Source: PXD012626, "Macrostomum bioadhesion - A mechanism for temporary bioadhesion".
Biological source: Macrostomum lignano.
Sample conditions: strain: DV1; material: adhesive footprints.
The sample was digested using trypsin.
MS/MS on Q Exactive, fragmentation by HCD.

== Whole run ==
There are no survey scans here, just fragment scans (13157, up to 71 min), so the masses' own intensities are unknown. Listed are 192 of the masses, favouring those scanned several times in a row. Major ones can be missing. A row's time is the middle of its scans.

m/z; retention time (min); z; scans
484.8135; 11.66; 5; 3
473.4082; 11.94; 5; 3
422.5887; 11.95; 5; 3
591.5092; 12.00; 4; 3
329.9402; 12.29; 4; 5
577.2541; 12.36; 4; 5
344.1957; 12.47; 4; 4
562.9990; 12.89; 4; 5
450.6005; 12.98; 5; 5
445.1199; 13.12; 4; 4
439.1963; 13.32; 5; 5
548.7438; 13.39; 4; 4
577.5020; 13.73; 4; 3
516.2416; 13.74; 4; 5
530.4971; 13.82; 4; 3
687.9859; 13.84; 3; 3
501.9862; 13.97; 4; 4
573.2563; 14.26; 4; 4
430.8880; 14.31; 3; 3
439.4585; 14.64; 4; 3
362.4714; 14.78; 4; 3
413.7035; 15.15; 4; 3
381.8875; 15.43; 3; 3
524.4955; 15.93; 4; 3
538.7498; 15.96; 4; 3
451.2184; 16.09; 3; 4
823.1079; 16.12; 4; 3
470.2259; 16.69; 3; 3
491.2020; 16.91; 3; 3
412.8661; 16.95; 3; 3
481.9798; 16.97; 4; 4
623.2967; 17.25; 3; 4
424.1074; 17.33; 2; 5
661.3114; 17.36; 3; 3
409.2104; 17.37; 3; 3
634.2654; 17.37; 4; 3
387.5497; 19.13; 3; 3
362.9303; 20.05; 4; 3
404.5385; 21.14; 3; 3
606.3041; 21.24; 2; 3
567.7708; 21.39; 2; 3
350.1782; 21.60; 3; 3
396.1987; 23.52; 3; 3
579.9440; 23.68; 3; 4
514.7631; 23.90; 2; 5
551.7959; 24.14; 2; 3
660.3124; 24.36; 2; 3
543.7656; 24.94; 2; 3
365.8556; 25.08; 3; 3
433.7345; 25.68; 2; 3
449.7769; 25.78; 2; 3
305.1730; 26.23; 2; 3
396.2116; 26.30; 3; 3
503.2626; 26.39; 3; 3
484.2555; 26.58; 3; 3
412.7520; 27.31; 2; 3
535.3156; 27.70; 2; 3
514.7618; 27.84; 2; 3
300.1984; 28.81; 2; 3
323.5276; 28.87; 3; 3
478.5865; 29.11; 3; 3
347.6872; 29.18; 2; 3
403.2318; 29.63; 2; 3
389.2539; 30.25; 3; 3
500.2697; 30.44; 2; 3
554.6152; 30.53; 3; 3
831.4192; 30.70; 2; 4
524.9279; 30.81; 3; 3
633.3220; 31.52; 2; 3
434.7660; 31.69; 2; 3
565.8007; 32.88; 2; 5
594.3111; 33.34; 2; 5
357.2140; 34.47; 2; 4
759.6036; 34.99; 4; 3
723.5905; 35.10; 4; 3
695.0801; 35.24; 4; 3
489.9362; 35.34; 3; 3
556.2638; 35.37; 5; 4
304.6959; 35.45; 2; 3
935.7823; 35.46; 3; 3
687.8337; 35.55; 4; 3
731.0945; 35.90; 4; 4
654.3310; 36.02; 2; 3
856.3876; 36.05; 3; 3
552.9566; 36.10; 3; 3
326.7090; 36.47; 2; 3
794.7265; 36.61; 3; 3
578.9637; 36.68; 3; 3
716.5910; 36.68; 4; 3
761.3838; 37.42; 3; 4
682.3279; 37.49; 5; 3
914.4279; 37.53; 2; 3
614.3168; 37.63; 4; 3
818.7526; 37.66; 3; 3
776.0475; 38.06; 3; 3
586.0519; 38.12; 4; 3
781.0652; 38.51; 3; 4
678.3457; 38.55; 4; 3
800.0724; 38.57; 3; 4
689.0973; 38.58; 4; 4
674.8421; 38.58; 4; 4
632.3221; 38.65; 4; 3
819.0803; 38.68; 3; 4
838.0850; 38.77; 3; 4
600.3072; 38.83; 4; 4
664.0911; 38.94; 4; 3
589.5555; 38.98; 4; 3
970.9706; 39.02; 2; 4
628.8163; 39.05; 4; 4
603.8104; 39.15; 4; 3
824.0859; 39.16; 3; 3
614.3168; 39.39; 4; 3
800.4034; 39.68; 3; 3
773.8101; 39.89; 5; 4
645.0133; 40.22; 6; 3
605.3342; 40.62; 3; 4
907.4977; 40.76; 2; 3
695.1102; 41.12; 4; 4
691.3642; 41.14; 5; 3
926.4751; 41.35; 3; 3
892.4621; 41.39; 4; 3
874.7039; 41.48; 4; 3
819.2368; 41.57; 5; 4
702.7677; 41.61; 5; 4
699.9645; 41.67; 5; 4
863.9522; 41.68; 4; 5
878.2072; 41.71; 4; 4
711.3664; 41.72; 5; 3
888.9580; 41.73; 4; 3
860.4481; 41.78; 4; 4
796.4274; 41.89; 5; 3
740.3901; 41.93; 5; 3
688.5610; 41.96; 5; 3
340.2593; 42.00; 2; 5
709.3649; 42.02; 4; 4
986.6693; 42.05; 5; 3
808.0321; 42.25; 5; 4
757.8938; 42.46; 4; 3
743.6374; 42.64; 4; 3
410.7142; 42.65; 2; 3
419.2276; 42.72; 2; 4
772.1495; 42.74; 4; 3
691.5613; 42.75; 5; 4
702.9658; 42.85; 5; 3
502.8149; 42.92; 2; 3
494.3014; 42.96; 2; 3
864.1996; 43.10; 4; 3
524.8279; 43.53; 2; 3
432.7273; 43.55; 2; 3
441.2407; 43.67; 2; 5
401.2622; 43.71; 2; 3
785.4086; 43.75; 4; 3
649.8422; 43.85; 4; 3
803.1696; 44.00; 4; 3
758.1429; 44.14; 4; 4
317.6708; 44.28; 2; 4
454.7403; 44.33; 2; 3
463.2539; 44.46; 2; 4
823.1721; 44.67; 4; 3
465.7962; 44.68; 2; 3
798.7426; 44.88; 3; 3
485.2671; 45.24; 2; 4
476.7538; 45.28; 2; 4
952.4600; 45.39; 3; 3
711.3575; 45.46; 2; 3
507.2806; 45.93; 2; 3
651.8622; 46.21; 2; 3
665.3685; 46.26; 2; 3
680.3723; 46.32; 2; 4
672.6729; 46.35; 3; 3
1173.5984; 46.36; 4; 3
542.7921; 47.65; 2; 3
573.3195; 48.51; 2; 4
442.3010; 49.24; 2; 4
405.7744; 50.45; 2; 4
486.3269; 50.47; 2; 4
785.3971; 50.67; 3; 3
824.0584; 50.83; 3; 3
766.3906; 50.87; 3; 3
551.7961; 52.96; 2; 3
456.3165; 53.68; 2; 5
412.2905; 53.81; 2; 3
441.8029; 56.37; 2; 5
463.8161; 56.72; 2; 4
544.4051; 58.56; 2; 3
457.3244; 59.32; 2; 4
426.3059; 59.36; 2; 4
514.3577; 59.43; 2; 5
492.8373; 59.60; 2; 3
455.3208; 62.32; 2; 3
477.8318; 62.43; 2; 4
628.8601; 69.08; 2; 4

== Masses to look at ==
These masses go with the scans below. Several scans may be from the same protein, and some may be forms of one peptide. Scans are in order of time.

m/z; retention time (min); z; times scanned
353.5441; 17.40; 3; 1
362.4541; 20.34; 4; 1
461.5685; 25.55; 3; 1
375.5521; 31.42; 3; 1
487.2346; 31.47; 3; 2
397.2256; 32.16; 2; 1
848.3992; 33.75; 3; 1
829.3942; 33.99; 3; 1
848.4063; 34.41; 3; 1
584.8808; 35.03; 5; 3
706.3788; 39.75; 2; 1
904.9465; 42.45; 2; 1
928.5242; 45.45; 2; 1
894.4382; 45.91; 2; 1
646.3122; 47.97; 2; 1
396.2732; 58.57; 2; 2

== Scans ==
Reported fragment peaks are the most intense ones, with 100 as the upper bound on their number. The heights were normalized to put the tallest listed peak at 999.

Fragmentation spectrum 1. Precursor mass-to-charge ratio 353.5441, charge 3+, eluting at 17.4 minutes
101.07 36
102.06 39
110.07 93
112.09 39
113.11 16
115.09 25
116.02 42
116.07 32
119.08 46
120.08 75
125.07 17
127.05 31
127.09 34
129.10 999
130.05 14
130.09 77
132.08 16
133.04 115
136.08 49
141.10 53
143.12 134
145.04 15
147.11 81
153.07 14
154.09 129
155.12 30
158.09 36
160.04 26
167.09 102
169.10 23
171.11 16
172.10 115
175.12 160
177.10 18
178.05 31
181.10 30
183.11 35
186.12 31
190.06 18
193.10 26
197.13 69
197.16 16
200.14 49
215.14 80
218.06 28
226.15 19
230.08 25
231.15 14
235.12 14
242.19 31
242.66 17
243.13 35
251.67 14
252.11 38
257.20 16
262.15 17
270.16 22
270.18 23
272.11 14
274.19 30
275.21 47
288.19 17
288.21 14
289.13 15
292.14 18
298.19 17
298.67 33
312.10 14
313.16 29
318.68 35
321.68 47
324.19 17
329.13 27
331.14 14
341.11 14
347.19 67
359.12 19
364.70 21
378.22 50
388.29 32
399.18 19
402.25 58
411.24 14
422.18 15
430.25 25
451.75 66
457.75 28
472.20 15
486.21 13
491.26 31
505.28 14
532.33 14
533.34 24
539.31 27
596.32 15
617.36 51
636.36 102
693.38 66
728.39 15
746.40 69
Ions assigned: 147.11 y1+; 275.21 y2+; 388.29 y3+; 251.67 y4++; 617.36 y5+; 746.40 y6+; 430.25 y7++; 200.14 b2+; 129.10 y1-H2O+; 130.09 y1-NH3+; 257.20 y2-H2O+; 728.39 y6-H2O+; 364.70 y6-H2O++; 183.11 b2-NH3+; 102.06 E immonium
Likeliest peptide: AKLEDNLKK - good

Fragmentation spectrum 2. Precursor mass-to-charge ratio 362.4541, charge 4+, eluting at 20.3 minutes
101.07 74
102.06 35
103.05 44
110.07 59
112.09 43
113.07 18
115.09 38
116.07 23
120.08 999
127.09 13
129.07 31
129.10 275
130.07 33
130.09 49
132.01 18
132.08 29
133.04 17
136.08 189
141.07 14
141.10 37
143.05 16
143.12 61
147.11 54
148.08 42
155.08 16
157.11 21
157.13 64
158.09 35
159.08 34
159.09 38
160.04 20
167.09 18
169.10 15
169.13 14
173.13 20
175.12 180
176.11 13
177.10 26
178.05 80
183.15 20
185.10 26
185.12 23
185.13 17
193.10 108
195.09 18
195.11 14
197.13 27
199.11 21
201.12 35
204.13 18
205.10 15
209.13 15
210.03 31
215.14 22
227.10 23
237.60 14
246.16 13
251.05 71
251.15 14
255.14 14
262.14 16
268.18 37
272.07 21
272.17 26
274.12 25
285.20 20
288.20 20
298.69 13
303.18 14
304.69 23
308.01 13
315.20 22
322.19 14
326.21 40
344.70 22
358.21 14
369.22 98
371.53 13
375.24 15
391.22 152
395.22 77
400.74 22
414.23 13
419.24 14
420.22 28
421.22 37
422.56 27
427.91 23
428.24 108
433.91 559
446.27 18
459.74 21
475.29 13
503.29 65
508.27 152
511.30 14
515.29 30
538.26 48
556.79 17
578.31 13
Ions assigned: 175.12 y1+; 272.17 y2+; 369.22 y3+; 185.12 y3++; 344.70 y5++; 395.22 y6++; 459.74 y7++; 508.27 y8++; 391.22 y9+++; 433.91 y10+++; 157.11 y1-H2O+; 158.09 y1-NH3+; 255.14 y2-NH3+; 195.11 int. PP; 199.11 int. PE-CO; 227.10 int. PE; 285.20 int. KR; 421.22 int. TYR; 511.30 int. KRPE; 102.06 E immonium; 112.09 R-NH3 immonium; 120.08 F immonium; 136.08 Y immonium
Likeliest peptide: FKRPETYRPPR - firm

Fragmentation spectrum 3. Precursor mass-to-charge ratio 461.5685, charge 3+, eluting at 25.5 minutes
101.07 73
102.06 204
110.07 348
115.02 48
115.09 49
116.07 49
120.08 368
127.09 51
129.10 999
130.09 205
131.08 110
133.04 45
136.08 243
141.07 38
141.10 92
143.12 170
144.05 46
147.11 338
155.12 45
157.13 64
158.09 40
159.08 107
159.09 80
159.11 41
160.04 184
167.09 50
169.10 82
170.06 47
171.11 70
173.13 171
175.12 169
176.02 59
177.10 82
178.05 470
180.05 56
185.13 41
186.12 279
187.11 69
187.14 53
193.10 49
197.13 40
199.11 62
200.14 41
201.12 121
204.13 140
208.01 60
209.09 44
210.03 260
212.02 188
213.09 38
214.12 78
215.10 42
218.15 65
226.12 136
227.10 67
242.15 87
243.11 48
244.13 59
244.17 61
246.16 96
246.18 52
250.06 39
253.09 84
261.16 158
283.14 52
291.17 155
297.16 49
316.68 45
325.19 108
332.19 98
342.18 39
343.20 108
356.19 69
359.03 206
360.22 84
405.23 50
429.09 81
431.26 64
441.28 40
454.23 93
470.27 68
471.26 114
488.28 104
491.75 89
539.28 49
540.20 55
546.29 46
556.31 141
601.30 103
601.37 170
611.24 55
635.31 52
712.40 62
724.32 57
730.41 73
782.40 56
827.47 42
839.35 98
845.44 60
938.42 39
Ions assigned: 147.11 y1+; 261.16 y2+; 131.08 y2++; 332.19 y3+; 431.26 y4+; 546.29 y5+; 730.41 y7+; 845.44 y8+; 491.75 y9++; 635.31 y12++; 201.12 b2+; 724.32 b7+; 129.10 y1-H2O+; 130.09 y1-NH3+; 244.13 y2-NH3+; 712.40 y7-H2O+; 173.13 a2+; 244.17 a3+; 102.06 E immonium; 110.07 H immonium
Likeliest peptide: LSAEHDALDVANK - firm

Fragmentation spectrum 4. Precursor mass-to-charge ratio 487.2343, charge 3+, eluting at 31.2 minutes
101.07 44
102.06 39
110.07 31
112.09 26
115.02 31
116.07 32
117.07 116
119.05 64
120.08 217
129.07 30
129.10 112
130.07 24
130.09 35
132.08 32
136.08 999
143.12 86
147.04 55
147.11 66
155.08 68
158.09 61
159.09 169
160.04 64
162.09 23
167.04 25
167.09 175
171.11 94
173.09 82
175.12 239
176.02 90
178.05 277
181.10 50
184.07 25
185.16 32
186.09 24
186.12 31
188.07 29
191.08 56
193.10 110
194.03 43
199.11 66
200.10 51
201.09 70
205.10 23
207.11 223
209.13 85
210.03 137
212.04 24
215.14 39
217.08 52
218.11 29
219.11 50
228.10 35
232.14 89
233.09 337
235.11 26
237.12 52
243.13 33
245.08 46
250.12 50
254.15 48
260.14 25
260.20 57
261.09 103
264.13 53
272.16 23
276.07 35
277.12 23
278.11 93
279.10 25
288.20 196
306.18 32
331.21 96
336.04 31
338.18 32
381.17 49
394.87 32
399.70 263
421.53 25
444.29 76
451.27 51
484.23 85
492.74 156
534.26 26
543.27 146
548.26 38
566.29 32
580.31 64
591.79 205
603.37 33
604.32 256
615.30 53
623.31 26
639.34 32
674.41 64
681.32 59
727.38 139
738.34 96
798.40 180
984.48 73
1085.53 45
Ions assigned: 175.12 y1+; 232.14 y2+; 331.21 y3+; 444.29 y4+; 604.32 y5+; 798.40 y6+; 399.70 y6++; 984.48 y7+; 492.74 y7++; 1085.53 y8+; 543.27 y8++; 591.79 y9++; 394.87 y9+++; 278.11 b2+; 158.09 y1-NH3+; 484.23 y7-NH3++; 534.26 y8-H2O++; 261.09 b2-NH3+; 250.12 a2+; 171.11 int. PT-CO; 181.10 int. PT-H2O; 199.11 int. PT; 381.17 int. WH(cam); 110.07 H immonium; 112.09 R-NH3 immonium; 136.08 Y immonium; 159.09 W immonium
Likeliest peptide: YNPTWH(cam)C(cam)IVGR - good

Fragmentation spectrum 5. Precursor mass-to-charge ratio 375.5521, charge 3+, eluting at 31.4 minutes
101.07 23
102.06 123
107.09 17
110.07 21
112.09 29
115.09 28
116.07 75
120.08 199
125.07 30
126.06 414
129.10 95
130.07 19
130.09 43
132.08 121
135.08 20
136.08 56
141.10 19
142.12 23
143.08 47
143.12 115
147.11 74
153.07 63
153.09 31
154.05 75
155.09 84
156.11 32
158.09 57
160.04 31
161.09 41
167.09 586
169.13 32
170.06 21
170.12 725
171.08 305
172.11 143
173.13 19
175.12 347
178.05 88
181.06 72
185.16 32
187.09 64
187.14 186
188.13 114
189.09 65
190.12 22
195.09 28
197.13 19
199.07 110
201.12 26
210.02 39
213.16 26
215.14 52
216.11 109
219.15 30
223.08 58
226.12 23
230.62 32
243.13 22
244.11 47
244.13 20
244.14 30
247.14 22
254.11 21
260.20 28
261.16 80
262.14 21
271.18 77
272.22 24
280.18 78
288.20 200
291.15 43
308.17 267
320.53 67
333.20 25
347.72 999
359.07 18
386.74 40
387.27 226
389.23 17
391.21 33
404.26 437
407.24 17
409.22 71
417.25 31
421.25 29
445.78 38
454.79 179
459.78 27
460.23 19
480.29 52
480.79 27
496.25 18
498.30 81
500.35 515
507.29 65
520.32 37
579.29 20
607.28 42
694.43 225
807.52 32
Ions assigned: none made
Likeliest peptide: not identified

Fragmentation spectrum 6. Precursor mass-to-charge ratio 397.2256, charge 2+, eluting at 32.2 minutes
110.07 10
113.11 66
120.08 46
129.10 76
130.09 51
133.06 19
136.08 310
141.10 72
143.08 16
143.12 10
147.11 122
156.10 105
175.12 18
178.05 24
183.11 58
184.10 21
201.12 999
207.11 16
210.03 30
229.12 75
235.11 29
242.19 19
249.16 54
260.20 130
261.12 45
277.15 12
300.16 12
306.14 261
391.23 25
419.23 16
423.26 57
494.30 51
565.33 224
Ions assigned: 147.11 y1+; 260.20 y2+; 423.26 y3+; 494.30 y4+; 565.33 y5+; 229.12 b2+; 300.16 b3+; 129.10 y1-H2O+; 130.09 y1-NH3+; 242.19 y2-H2O+; 201.12 a2+; 143.08 int. AA; 207.11 int. AY-CO; 235.11 int. AY; 249.16 int. YI-CO; 277.15 int. YI; 306.14 int. AAY; 419.23 int. IAAY; 136.08 Y immonium
Likeliest peptide: DIAAYIK - firm

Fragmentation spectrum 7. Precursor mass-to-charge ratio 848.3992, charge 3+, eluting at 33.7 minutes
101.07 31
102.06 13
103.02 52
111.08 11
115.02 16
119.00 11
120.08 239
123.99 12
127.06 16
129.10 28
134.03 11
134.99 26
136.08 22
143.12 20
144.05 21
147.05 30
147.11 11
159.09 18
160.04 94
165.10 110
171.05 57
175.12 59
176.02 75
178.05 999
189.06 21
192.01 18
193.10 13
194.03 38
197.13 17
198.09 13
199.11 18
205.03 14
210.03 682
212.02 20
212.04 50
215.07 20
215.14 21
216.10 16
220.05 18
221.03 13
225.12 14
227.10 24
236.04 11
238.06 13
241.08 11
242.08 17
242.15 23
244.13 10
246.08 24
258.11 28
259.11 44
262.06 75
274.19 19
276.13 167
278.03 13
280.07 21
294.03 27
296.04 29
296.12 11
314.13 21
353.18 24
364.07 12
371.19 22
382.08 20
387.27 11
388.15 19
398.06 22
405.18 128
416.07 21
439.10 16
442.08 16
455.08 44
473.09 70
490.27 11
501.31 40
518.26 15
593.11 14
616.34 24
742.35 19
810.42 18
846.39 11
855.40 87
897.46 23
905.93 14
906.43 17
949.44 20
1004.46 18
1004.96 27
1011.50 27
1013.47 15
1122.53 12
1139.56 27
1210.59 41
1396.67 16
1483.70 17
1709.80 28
Ions assigned: 175.12 y1+; 274.19 y2+; 387.27 y3+; 501.31 y4+; 616.34 y5+; 810.42 y6+; 897.46 y7+; 1011.50 y8+; 1139.56 y9+; 1210.59 y10+; 1396.67 y11+; 1483.70 y12+; 742.35 y12++; 1709.80 y14+; 855.40 y14++; 905.93 y15++; 949.44 y16++; 1013.47 y17++; 276.13 b2+; 405.18 b3+; 518.26 b4+; 1122.53 y9-NH3+; 846.39 y14-H2O++; 1004.46 y17-H2O++; 1004.96 y17-NH3++; 259.11 b2-NH3+; 388.15 b3-NH3+; 490.27 a4+; 296.12 int. PES-H2O; 314.13 int. PES; 353.18 int. QEI-H2O; 371.19 int. QEI; 101.07 Q immonium; 102.06 E immonium; 120.08 F immonium; 159.09 W immonium; 906.43 y15++ 13C
Likeliest peptide: FQEIQSTPESWAQNSH(cam)DNIVR - good

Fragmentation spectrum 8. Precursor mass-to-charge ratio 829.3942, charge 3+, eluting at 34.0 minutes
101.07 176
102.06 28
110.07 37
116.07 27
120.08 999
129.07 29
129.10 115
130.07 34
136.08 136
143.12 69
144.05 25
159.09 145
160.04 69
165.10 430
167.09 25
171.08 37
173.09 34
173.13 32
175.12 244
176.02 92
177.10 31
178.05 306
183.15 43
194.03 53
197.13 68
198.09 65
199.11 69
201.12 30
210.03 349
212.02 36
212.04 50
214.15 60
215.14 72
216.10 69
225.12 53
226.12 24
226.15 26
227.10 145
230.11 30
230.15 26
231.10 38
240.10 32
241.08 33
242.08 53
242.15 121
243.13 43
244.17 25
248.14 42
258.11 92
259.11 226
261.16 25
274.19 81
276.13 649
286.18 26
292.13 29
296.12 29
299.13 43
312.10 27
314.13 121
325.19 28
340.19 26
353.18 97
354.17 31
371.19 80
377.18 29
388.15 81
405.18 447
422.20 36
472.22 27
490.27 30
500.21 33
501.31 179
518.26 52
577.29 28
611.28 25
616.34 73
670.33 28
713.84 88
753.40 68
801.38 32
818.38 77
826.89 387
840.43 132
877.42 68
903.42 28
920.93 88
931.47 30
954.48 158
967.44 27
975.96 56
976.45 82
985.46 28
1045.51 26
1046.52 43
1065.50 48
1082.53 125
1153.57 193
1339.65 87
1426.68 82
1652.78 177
Relative to scan 7, the neutral mass is about 57.01 Da lighter. The peaks in common include scan 7's b2+, b3+, b4+, y1+, y2+, y4+ and y5+. Shifted by that mass: that scan's y6+ to 753.40, y7+ to 840.43, y8+ to 954.48, y9+ to 1082.53, y10+ to 1153.57.
Ions assigned: 175.12 y1+; 274.19 y2+; 501.31 y4+; 616.34 y5+; 753.40 y6+; 840.43 y7+; 954.48 y8+; 1082.53 y9+; 1153.57 y10+; 577.29 y10++; 1339.65 y11+; 670.33 y11++; 1426.68 y12+; 713.84 y12++; 1652.78 y14+; 826.89 y14++; 877.42 y15++; 920.93 y16++; 276.13 b2+; 405.18 b3+; 518.26 b4+; 1065.50 y9-NH3+; 818.38 y14-NH3++; 975.96 y17-H2O++; 976.45 y17-NH3++; 259.11 b2-NH3+; 388.15 b3-NH3+; 248.14 a2+; 377.18 a3+; 490.27 a4+; 198.09 int. QS-H2O; 199.11 int. TP; 214.15 int. IQ-CO; 215.14 int. EI-CO; 216.10 int. QS; 225.12 int. EI-H2O; 227.10 int. PE; 230.11 int. QE-CO; 240.10 int. QE-H2O; 242.15 int. IQ; 243.13 int. EI; 258.11 int. QE; 296.12 int. PES-H2O; 314.13 int. PES; 353.18 int. QEI-H2O; 371.19 int. QEI; 500.21 int. PESW; 101.07 Q immonium; 102.06 E immonium; 110.07 H immonium; 120.08 F immonium; 159.09 W immonium
Likeliest peptide: FQEIQSTPESWAQNSHDNIVR - firm

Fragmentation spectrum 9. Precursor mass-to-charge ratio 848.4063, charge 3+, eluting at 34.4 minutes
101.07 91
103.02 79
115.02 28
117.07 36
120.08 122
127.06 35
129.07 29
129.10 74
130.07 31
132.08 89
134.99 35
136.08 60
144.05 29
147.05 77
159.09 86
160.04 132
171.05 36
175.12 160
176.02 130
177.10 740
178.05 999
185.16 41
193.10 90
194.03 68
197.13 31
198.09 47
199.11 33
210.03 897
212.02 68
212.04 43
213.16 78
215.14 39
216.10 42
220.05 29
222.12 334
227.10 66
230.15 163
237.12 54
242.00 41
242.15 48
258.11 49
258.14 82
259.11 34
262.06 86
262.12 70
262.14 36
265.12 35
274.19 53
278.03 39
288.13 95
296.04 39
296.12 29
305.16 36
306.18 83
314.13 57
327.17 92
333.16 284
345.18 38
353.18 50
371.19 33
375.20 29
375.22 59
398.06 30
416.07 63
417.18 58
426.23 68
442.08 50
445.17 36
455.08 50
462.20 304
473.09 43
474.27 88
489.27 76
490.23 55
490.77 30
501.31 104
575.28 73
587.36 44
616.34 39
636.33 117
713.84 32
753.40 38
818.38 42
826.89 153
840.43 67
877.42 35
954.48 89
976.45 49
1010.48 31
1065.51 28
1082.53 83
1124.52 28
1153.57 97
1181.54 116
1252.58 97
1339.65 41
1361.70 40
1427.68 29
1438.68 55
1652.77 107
Ions assigned: 175.12 y1+; 274.19 y2+; 501.31 y4+; 616.34 y5+; 753.40 y6+; 840.43 y7+; 954.48 y8+; 1082.53 y9+; 1153.57 y10+; 1339.65 y11+; 713.84 y12++; 1652.77 y14+; 826.89 y14++; 877.42 y15++; 333.16 b2+; 462.20 b3+; 575.28 b4+; 1065.51 y9-NH3+; 818.38 y14-NH3++; 976.45 y17-NH3++; 445.17 b3-NH3+; 177.10 a1+; 305.16 a2+; 296.12 int. PES-H2O; 314.13 int. PES; 353.18 int. QEI-H2O; 371.19 int. QEI; 101.07 Q immonium; 120.08 F immonium; 159.09 W immonium
Likeliest peptide: (cam)-FQEIQSTPESWAQNSHDNIVR - speculative

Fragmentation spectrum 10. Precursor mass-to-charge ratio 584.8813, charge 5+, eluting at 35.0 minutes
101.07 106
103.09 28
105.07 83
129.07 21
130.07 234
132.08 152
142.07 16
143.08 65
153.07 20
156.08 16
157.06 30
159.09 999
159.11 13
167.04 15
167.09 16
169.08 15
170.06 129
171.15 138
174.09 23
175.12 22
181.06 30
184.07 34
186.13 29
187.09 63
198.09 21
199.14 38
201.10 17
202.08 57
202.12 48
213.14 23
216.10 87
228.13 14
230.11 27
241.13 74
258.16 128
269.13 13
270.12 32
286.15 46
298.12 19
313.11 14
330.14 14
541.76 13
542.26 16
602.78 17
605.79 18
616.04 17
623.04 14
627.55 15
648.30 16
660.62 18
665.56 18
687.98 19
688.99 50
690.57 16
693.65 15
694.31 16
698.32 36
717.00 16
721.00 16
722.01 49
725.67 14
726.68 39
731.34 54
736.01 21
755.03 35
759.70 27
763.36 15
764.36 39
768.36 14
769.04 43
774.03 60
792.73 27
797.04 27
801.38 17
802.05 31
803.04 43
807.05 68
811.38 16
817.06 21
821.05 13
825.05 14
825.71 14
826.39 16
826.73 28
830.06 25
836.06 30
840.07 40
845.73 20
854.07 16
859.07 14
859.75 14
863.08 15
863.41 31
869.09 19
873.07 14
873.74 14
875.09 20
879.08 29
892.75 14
Ions assigned: none made
Likeliest peptide: unidentified

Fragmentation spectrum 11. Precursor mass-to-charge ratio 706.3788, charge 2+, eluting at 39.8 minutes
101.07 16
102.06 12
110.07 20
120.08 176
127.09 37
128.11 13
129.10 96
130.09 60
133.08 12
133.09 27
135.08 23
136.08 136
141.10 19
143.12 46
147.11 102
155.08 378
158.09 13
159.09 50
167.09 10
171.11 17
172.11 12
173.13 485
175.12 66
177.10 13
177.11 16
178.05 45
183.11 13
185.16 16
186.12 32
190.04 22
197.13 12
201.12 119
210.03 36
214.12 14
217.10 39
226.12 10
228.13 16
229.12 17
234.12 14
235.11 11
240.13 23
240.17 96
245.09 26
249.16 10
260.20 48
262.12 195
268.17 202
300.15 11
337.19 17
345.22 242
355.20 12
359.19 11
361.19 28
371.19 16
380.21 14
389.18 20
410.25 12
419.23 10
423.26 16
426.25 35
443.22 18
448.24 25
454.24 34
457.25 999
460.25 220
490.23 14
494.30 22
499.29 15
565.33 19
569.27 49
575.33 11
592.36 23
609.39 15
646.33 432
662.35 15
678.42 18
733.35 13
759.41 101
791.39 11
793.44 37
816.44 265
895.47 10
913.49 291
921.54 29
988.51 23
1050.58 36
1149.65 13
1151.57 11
Ions assigned: 147.11 y1+; 260.20 y2+; 423.26 y3+; 494.30 y4+; 565.33 y5+; 678.42 y6+; 793.44 y7+; 921.54 y8+; 1050.58 y9+; 1149.65 y10+; 575.33 y10++; 262.12 b2+; 361.19 b3+; 490.23 b4+; 733.35 b6+; 988.51 b9+; 1151.57 b10+; 129.10 y1-H2O+; 130.09 y1-NH3+; 245.09 b2-NH3+; 234.12 a2+; 102.06 E immonium; 120.08 F immonium; 136.08 Y immonium
Likeliest peptide: FNVEKDIAAYIK as its M+1 isotope - good

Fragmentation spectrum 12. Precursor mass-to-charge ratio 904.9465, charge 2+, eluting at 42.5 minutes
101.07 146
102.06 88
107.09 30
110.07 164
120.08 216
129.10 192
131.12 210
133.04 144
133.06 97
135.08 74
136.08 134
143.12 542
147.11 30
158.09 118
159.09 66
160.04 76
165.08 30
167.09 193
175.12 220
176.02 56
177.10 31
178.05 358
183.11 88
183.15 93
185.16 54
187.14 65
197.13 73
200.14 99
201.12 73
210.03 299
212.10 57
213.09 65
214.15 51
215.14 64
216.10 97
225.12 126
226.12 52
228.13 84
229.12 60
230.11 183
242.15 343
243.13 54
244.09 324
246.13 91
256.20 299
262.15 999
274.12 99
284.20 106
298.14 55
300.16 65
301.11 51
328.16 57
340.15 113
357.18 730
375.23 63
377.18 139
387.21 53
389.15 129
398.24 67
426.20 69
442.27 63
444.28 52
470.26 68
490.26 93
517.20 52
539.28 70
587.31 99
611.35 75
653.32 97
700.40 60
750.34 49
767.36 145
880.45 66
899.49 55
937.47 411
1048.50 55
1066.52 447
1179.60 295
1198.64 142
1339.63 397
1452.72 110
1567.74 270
Ions assigned: 175.12 y1+; 262.15 y2+; 377.18 y3+; 490.26 y4+; 653.32 y5+; 767.36 y6+; 880.45 y7+; 937.47 y8+; 1066.52 y9+; 1179.60 y10+; 1339.63 y11+; 1452.72 y12+; 1567.74 y13+; 242.15 b2+; 357.18 b3+; 470.26 b4+; 158.09 y1-NH3+; 750.34 y6-NH3+; 1048.50 y9-H2O+; 225.12 b2-NH3+; 340.15 b3-NH3+; 214.15 a2+; 442.27 a4+; 200.14 int. LN-CO; 201.12 int. DL-CO; 215.14 int. IE-CO; 216.10 int. QD-CO; 228.13 int. LN; 229.12 int. DL; 243.13 int. IE; 244.09 int. QD; 246.13 int. LC(cam)-CO; 274.12 int. LC(cam); 300.16 int. IEG; 387.21 int. LC(cam)I; 389.15 int. DLC(cam); 517.20 int. QDLC(cam); 101.07 Q immonium; 102.06 E immonium; 133.04 C(cam) immonium; 136.08 Y immonium
Likeliest peptide: IQDLC(cam)IEGLNYLDSR - firm

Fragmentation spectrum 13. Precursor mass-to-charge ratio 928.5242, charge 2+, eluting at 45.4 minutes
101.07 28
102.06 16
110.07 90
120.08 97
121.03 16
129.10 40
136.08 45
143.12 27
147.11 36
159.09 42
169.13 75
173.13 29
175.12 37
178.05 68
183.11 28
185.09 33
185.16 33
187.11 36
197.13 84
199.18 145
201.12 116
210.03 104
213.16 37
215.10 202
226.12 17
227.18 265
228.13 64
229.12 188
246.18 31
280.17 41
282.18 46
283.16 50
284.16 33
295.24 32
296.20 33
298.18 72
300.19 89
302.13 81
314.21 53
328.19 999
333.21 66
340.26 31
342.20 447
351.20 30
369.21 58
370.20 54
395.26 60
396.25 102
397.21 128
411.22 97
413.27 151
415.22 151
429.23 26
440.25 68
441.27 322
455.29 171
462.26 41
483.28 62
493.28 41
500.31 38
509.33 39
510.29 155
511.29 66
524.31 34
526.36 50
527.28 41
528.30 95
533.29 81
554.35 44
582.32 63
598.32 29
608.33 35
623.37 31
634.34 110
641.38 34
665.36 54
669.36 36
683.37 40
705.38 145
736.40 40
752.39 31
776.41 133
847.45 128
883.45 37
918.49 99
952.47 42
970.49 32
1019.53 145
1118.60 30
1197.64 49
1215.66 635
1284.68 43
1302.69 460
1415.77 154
Ions assigned: 147.11 y1+; 246.18 y2+; 333.21 y3+; 462.26 y4+; 533.29 y5+; 634.34 y6+; 705.38 y7+; 776.41 y8+; 847.45 y9+; 918.49 y10+; 1019.53 y11+; 1118.60 y12+; 1215.66 y13+; 608.33 y13++; 1302.69 y14+; 1415.77 y15+; 215.10 b2+; 328.19 b3+; 441.27 b4+; 554.35 b5+; 641.38 b6+; 129.10 y1-H2O+; 1197.64 y13-H2O+; 1284.68 y14-H2O+; 623.37 b6-H2O+; 187.11 a2+; 300.19 a3+; 413.27 a4+; 526.36 a5+; 169.13 int. PV-CO; 173.13 int. LS-CO; 183.11 int. LS-H2O; 185.09 int. SP; 197.13 int. PV; 199.18 int. LL-CO; 201.12 int. LS; 227.18 int. LL; 229.12 int. DL; 280.17 int. LSP-H2O; 284.16 int. SPV; 296.20 int. LLS-H2O; 298.18 int. LSP; 302.13 int. TAE; 314.21 int. LLS; 340.26 int. LLL; 342.20 int. DLL; 369.21 int. PVTA; 440.25 int. PVTAA; 455.29 int. DLLL; 511.29 int. PVTAAA; 102.06 E immonium
Likeliest peptide: VDLLLSPVTAAAATAESVK - firm

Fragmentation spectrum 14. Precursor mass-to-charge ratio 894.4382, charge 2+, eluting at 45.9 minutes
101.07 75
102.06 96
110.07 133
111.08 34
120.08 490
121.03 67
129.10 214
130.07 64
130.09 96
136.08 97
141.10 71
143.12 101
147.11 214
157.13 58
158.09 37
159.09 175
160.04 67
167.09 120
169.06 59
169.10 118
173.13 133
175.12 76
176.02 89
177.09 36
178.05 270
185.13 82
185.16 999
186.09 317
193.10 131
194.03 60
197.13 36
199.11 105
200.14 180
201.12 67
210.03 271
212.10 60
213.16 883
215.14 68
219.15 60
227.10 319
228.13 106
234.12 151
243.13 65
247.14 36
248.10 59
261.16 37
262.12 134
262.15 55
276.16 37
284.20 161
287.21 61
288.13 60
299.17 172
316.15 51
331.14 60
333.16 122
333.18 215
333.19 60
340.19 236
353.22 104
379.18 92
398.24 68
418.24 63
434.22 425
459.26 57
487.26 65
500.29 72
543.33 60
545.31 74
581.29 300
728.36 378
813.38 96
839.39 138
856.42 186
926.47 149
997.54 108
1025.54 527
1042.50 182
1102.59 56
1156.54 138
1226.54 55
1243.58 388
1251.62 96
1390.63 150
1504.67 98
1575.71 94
Ions assigned: 147.11 y1+; 276.16 y2+; 333.18 y3+; 434.22 y4+; 581.29 y5+; 728.36 y6+; 856.42 y7+; 1042.50 y8+; 1156.54 y9+; 1243.58 y10+; 1390.63 y11+; 1504.67 y12+; 1575.71 y13+; 213.16 b2+; 284.20 b3+; 398.24 b4+; 545.31 b5+; 129.10 y1-H2O+; 130.09 y1-NH3+; 316.15 y3-NH3+; 839.39 y7-NH3+; 1226.54 y10-NH3+; 185.16 a2+; 157.13 int. LA-CO; 158.09 int. AN-CO; 185.13 int. LA; 186.09 int. AN; 234.12 int. NF-CO; 262.12 int. NF; 299.17 int. LAN; 333.16 int. ANF; 101.07 Q immonium; 102.06 E immonium; 120.08 F immonium; 159.09 W immonium
Likeliest peptide: VLANFSNWQFFTGEK - firm

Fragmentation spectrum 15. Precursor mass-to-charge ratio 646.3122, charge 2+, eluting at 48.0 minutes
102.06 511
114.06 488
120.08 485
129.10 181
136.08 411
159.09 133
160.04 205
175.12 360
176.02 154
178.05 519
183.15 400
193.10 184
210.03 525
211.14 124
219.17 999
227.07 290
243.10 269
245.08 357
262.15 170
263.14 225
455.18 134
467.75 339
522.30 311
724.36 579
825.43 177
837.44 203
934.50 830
Ions assigned: 175.12 y1+; 262.15 y2+; 522.30 y4+; 724.36 y6+; 837.44 y7+; 934.50 y8+; 467.75 y8++; 114.06 b1+; 243.10 b2+; 455.18 b4+; 183.15 int. PL-CO; 211.14 int. PL; 227.07 int. ED-H2O; 245.08 int. ED; 102.06 E immonium; 120.08 F immonium
Likeliest peptide: (ac)-AEDPLSDFLSR - firm

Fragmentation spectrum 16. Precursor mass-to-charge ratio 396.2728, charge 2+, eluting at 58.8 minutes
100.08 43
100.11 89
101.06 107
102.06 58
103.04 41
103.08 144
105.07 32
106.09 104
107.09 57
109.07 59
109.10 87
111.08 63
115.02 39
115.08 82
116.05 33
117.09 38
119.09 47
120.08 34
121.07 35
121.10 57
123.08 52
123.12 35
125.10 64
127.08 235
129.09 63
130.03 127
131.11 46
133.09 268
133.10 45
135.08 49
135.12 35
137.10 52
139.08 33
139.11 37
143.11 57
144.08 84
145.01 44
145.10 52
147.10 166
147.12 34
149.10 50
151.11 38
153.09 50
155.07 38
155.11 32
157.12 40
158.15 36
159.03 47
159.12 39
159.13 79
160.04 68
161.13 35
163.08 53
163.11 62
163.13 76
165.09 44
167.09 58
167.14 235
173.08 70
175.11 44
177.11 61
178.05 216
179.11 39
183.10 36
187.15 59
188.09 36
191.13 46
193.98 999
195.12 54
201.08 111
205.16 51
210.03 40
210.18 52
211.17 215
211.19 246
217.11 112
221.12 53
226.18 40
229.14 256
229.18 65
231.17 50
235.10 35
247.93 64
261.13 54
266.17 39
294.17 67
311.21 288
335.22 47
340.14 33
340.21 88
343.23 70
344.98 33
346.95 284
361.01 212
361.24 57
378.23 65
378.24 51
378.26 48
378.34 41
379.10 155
Ions assigned: none made
Likeliest peptide: no peptide assigned

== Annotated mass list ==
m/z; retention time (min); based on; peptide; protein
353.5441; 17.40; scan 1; AKLEDNLKK; Tektin (A0A1I8IVP9)
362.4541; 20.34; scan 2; FKRPETYRPPR; Large ribosomal subunit protein uL23 N-terminal domain-containing protein (A0A267G2U2)
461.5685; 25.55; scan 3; LSAEHDALDVANK; Large ribosomal subunit protein uL23 N-terminal domain-containing protein (A0A267G2U2)
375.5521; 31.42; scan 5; not assigned; -
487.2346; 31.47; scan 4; YNPTWH(cam)C(cam)IVGR; BHLH domain-containing protein (A0A1I8IL16)
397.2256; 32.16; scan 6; DIAAYIK; BHLH domain-containing protein (A0A1I8IL16)
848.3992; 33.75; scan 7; FQEIQSTPESWAQNSH(cam)DNIVR; Tektin (A0A1I8IVP9)
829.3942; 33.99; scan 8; FQEIQSTPESWAQNSHDNIVR; Tektin (A0A1I8IVP9)
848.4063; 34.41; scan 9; (cam)-FQEIQSTPESWAQNSHDNIVR (only a guess); Tektin (A0A1I8IVP9), if the peptide is right
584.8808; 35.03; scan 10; not assigned; -
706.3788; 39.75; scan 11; FNVEKDIAAYIK as its M+1 isotope; BHLH domain-containing protein (A0A1I8IL16)
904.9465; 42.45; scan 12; IQDLC(cam)IEGLNYLDSR; Outer dynein arm-docking complex subunit 4 (A0A267FH50)
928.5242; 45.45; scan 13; VDLLLSPVTAAAATAESVK; Perilipin (A0A1I8IAZ3)
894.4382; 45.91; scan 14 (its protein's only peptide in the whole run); VLANFSNWQFFTGEK; Translationally-controlled tumor protein homolog (A0A1I8J4X7) (rests on one peptide)
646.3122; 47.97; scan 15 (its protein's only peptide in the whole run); (ac)-AEDPLSDFLSR; Uncharacterized protein (A0A267GCW9) (rests on one peptide)
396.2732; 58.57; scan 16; not assigned; -

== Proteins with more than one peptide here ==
- Scans 1, 7 and 8: 2 peptides of Tektin (A0A1I8IVP9). These scans cover residues 232-252 and 301-309 of its 846 residues. Scan 9 may belong here too.
- Scans 2 and 3: 2 peptides of Large ribosomal subunit protein uL23 N-terminal domain-containing protein (BOX15_Mlig022537g1, A0A267G2U2). These scans cover residues 28-38 and 122-134 of its 138 residues.
- Scans 4, 6 and 11: 3 peptides of BHLH domain-containing protein (A0A1I8IL16). These scans cover residues 700-711 and 718-728 of its 2097 residues.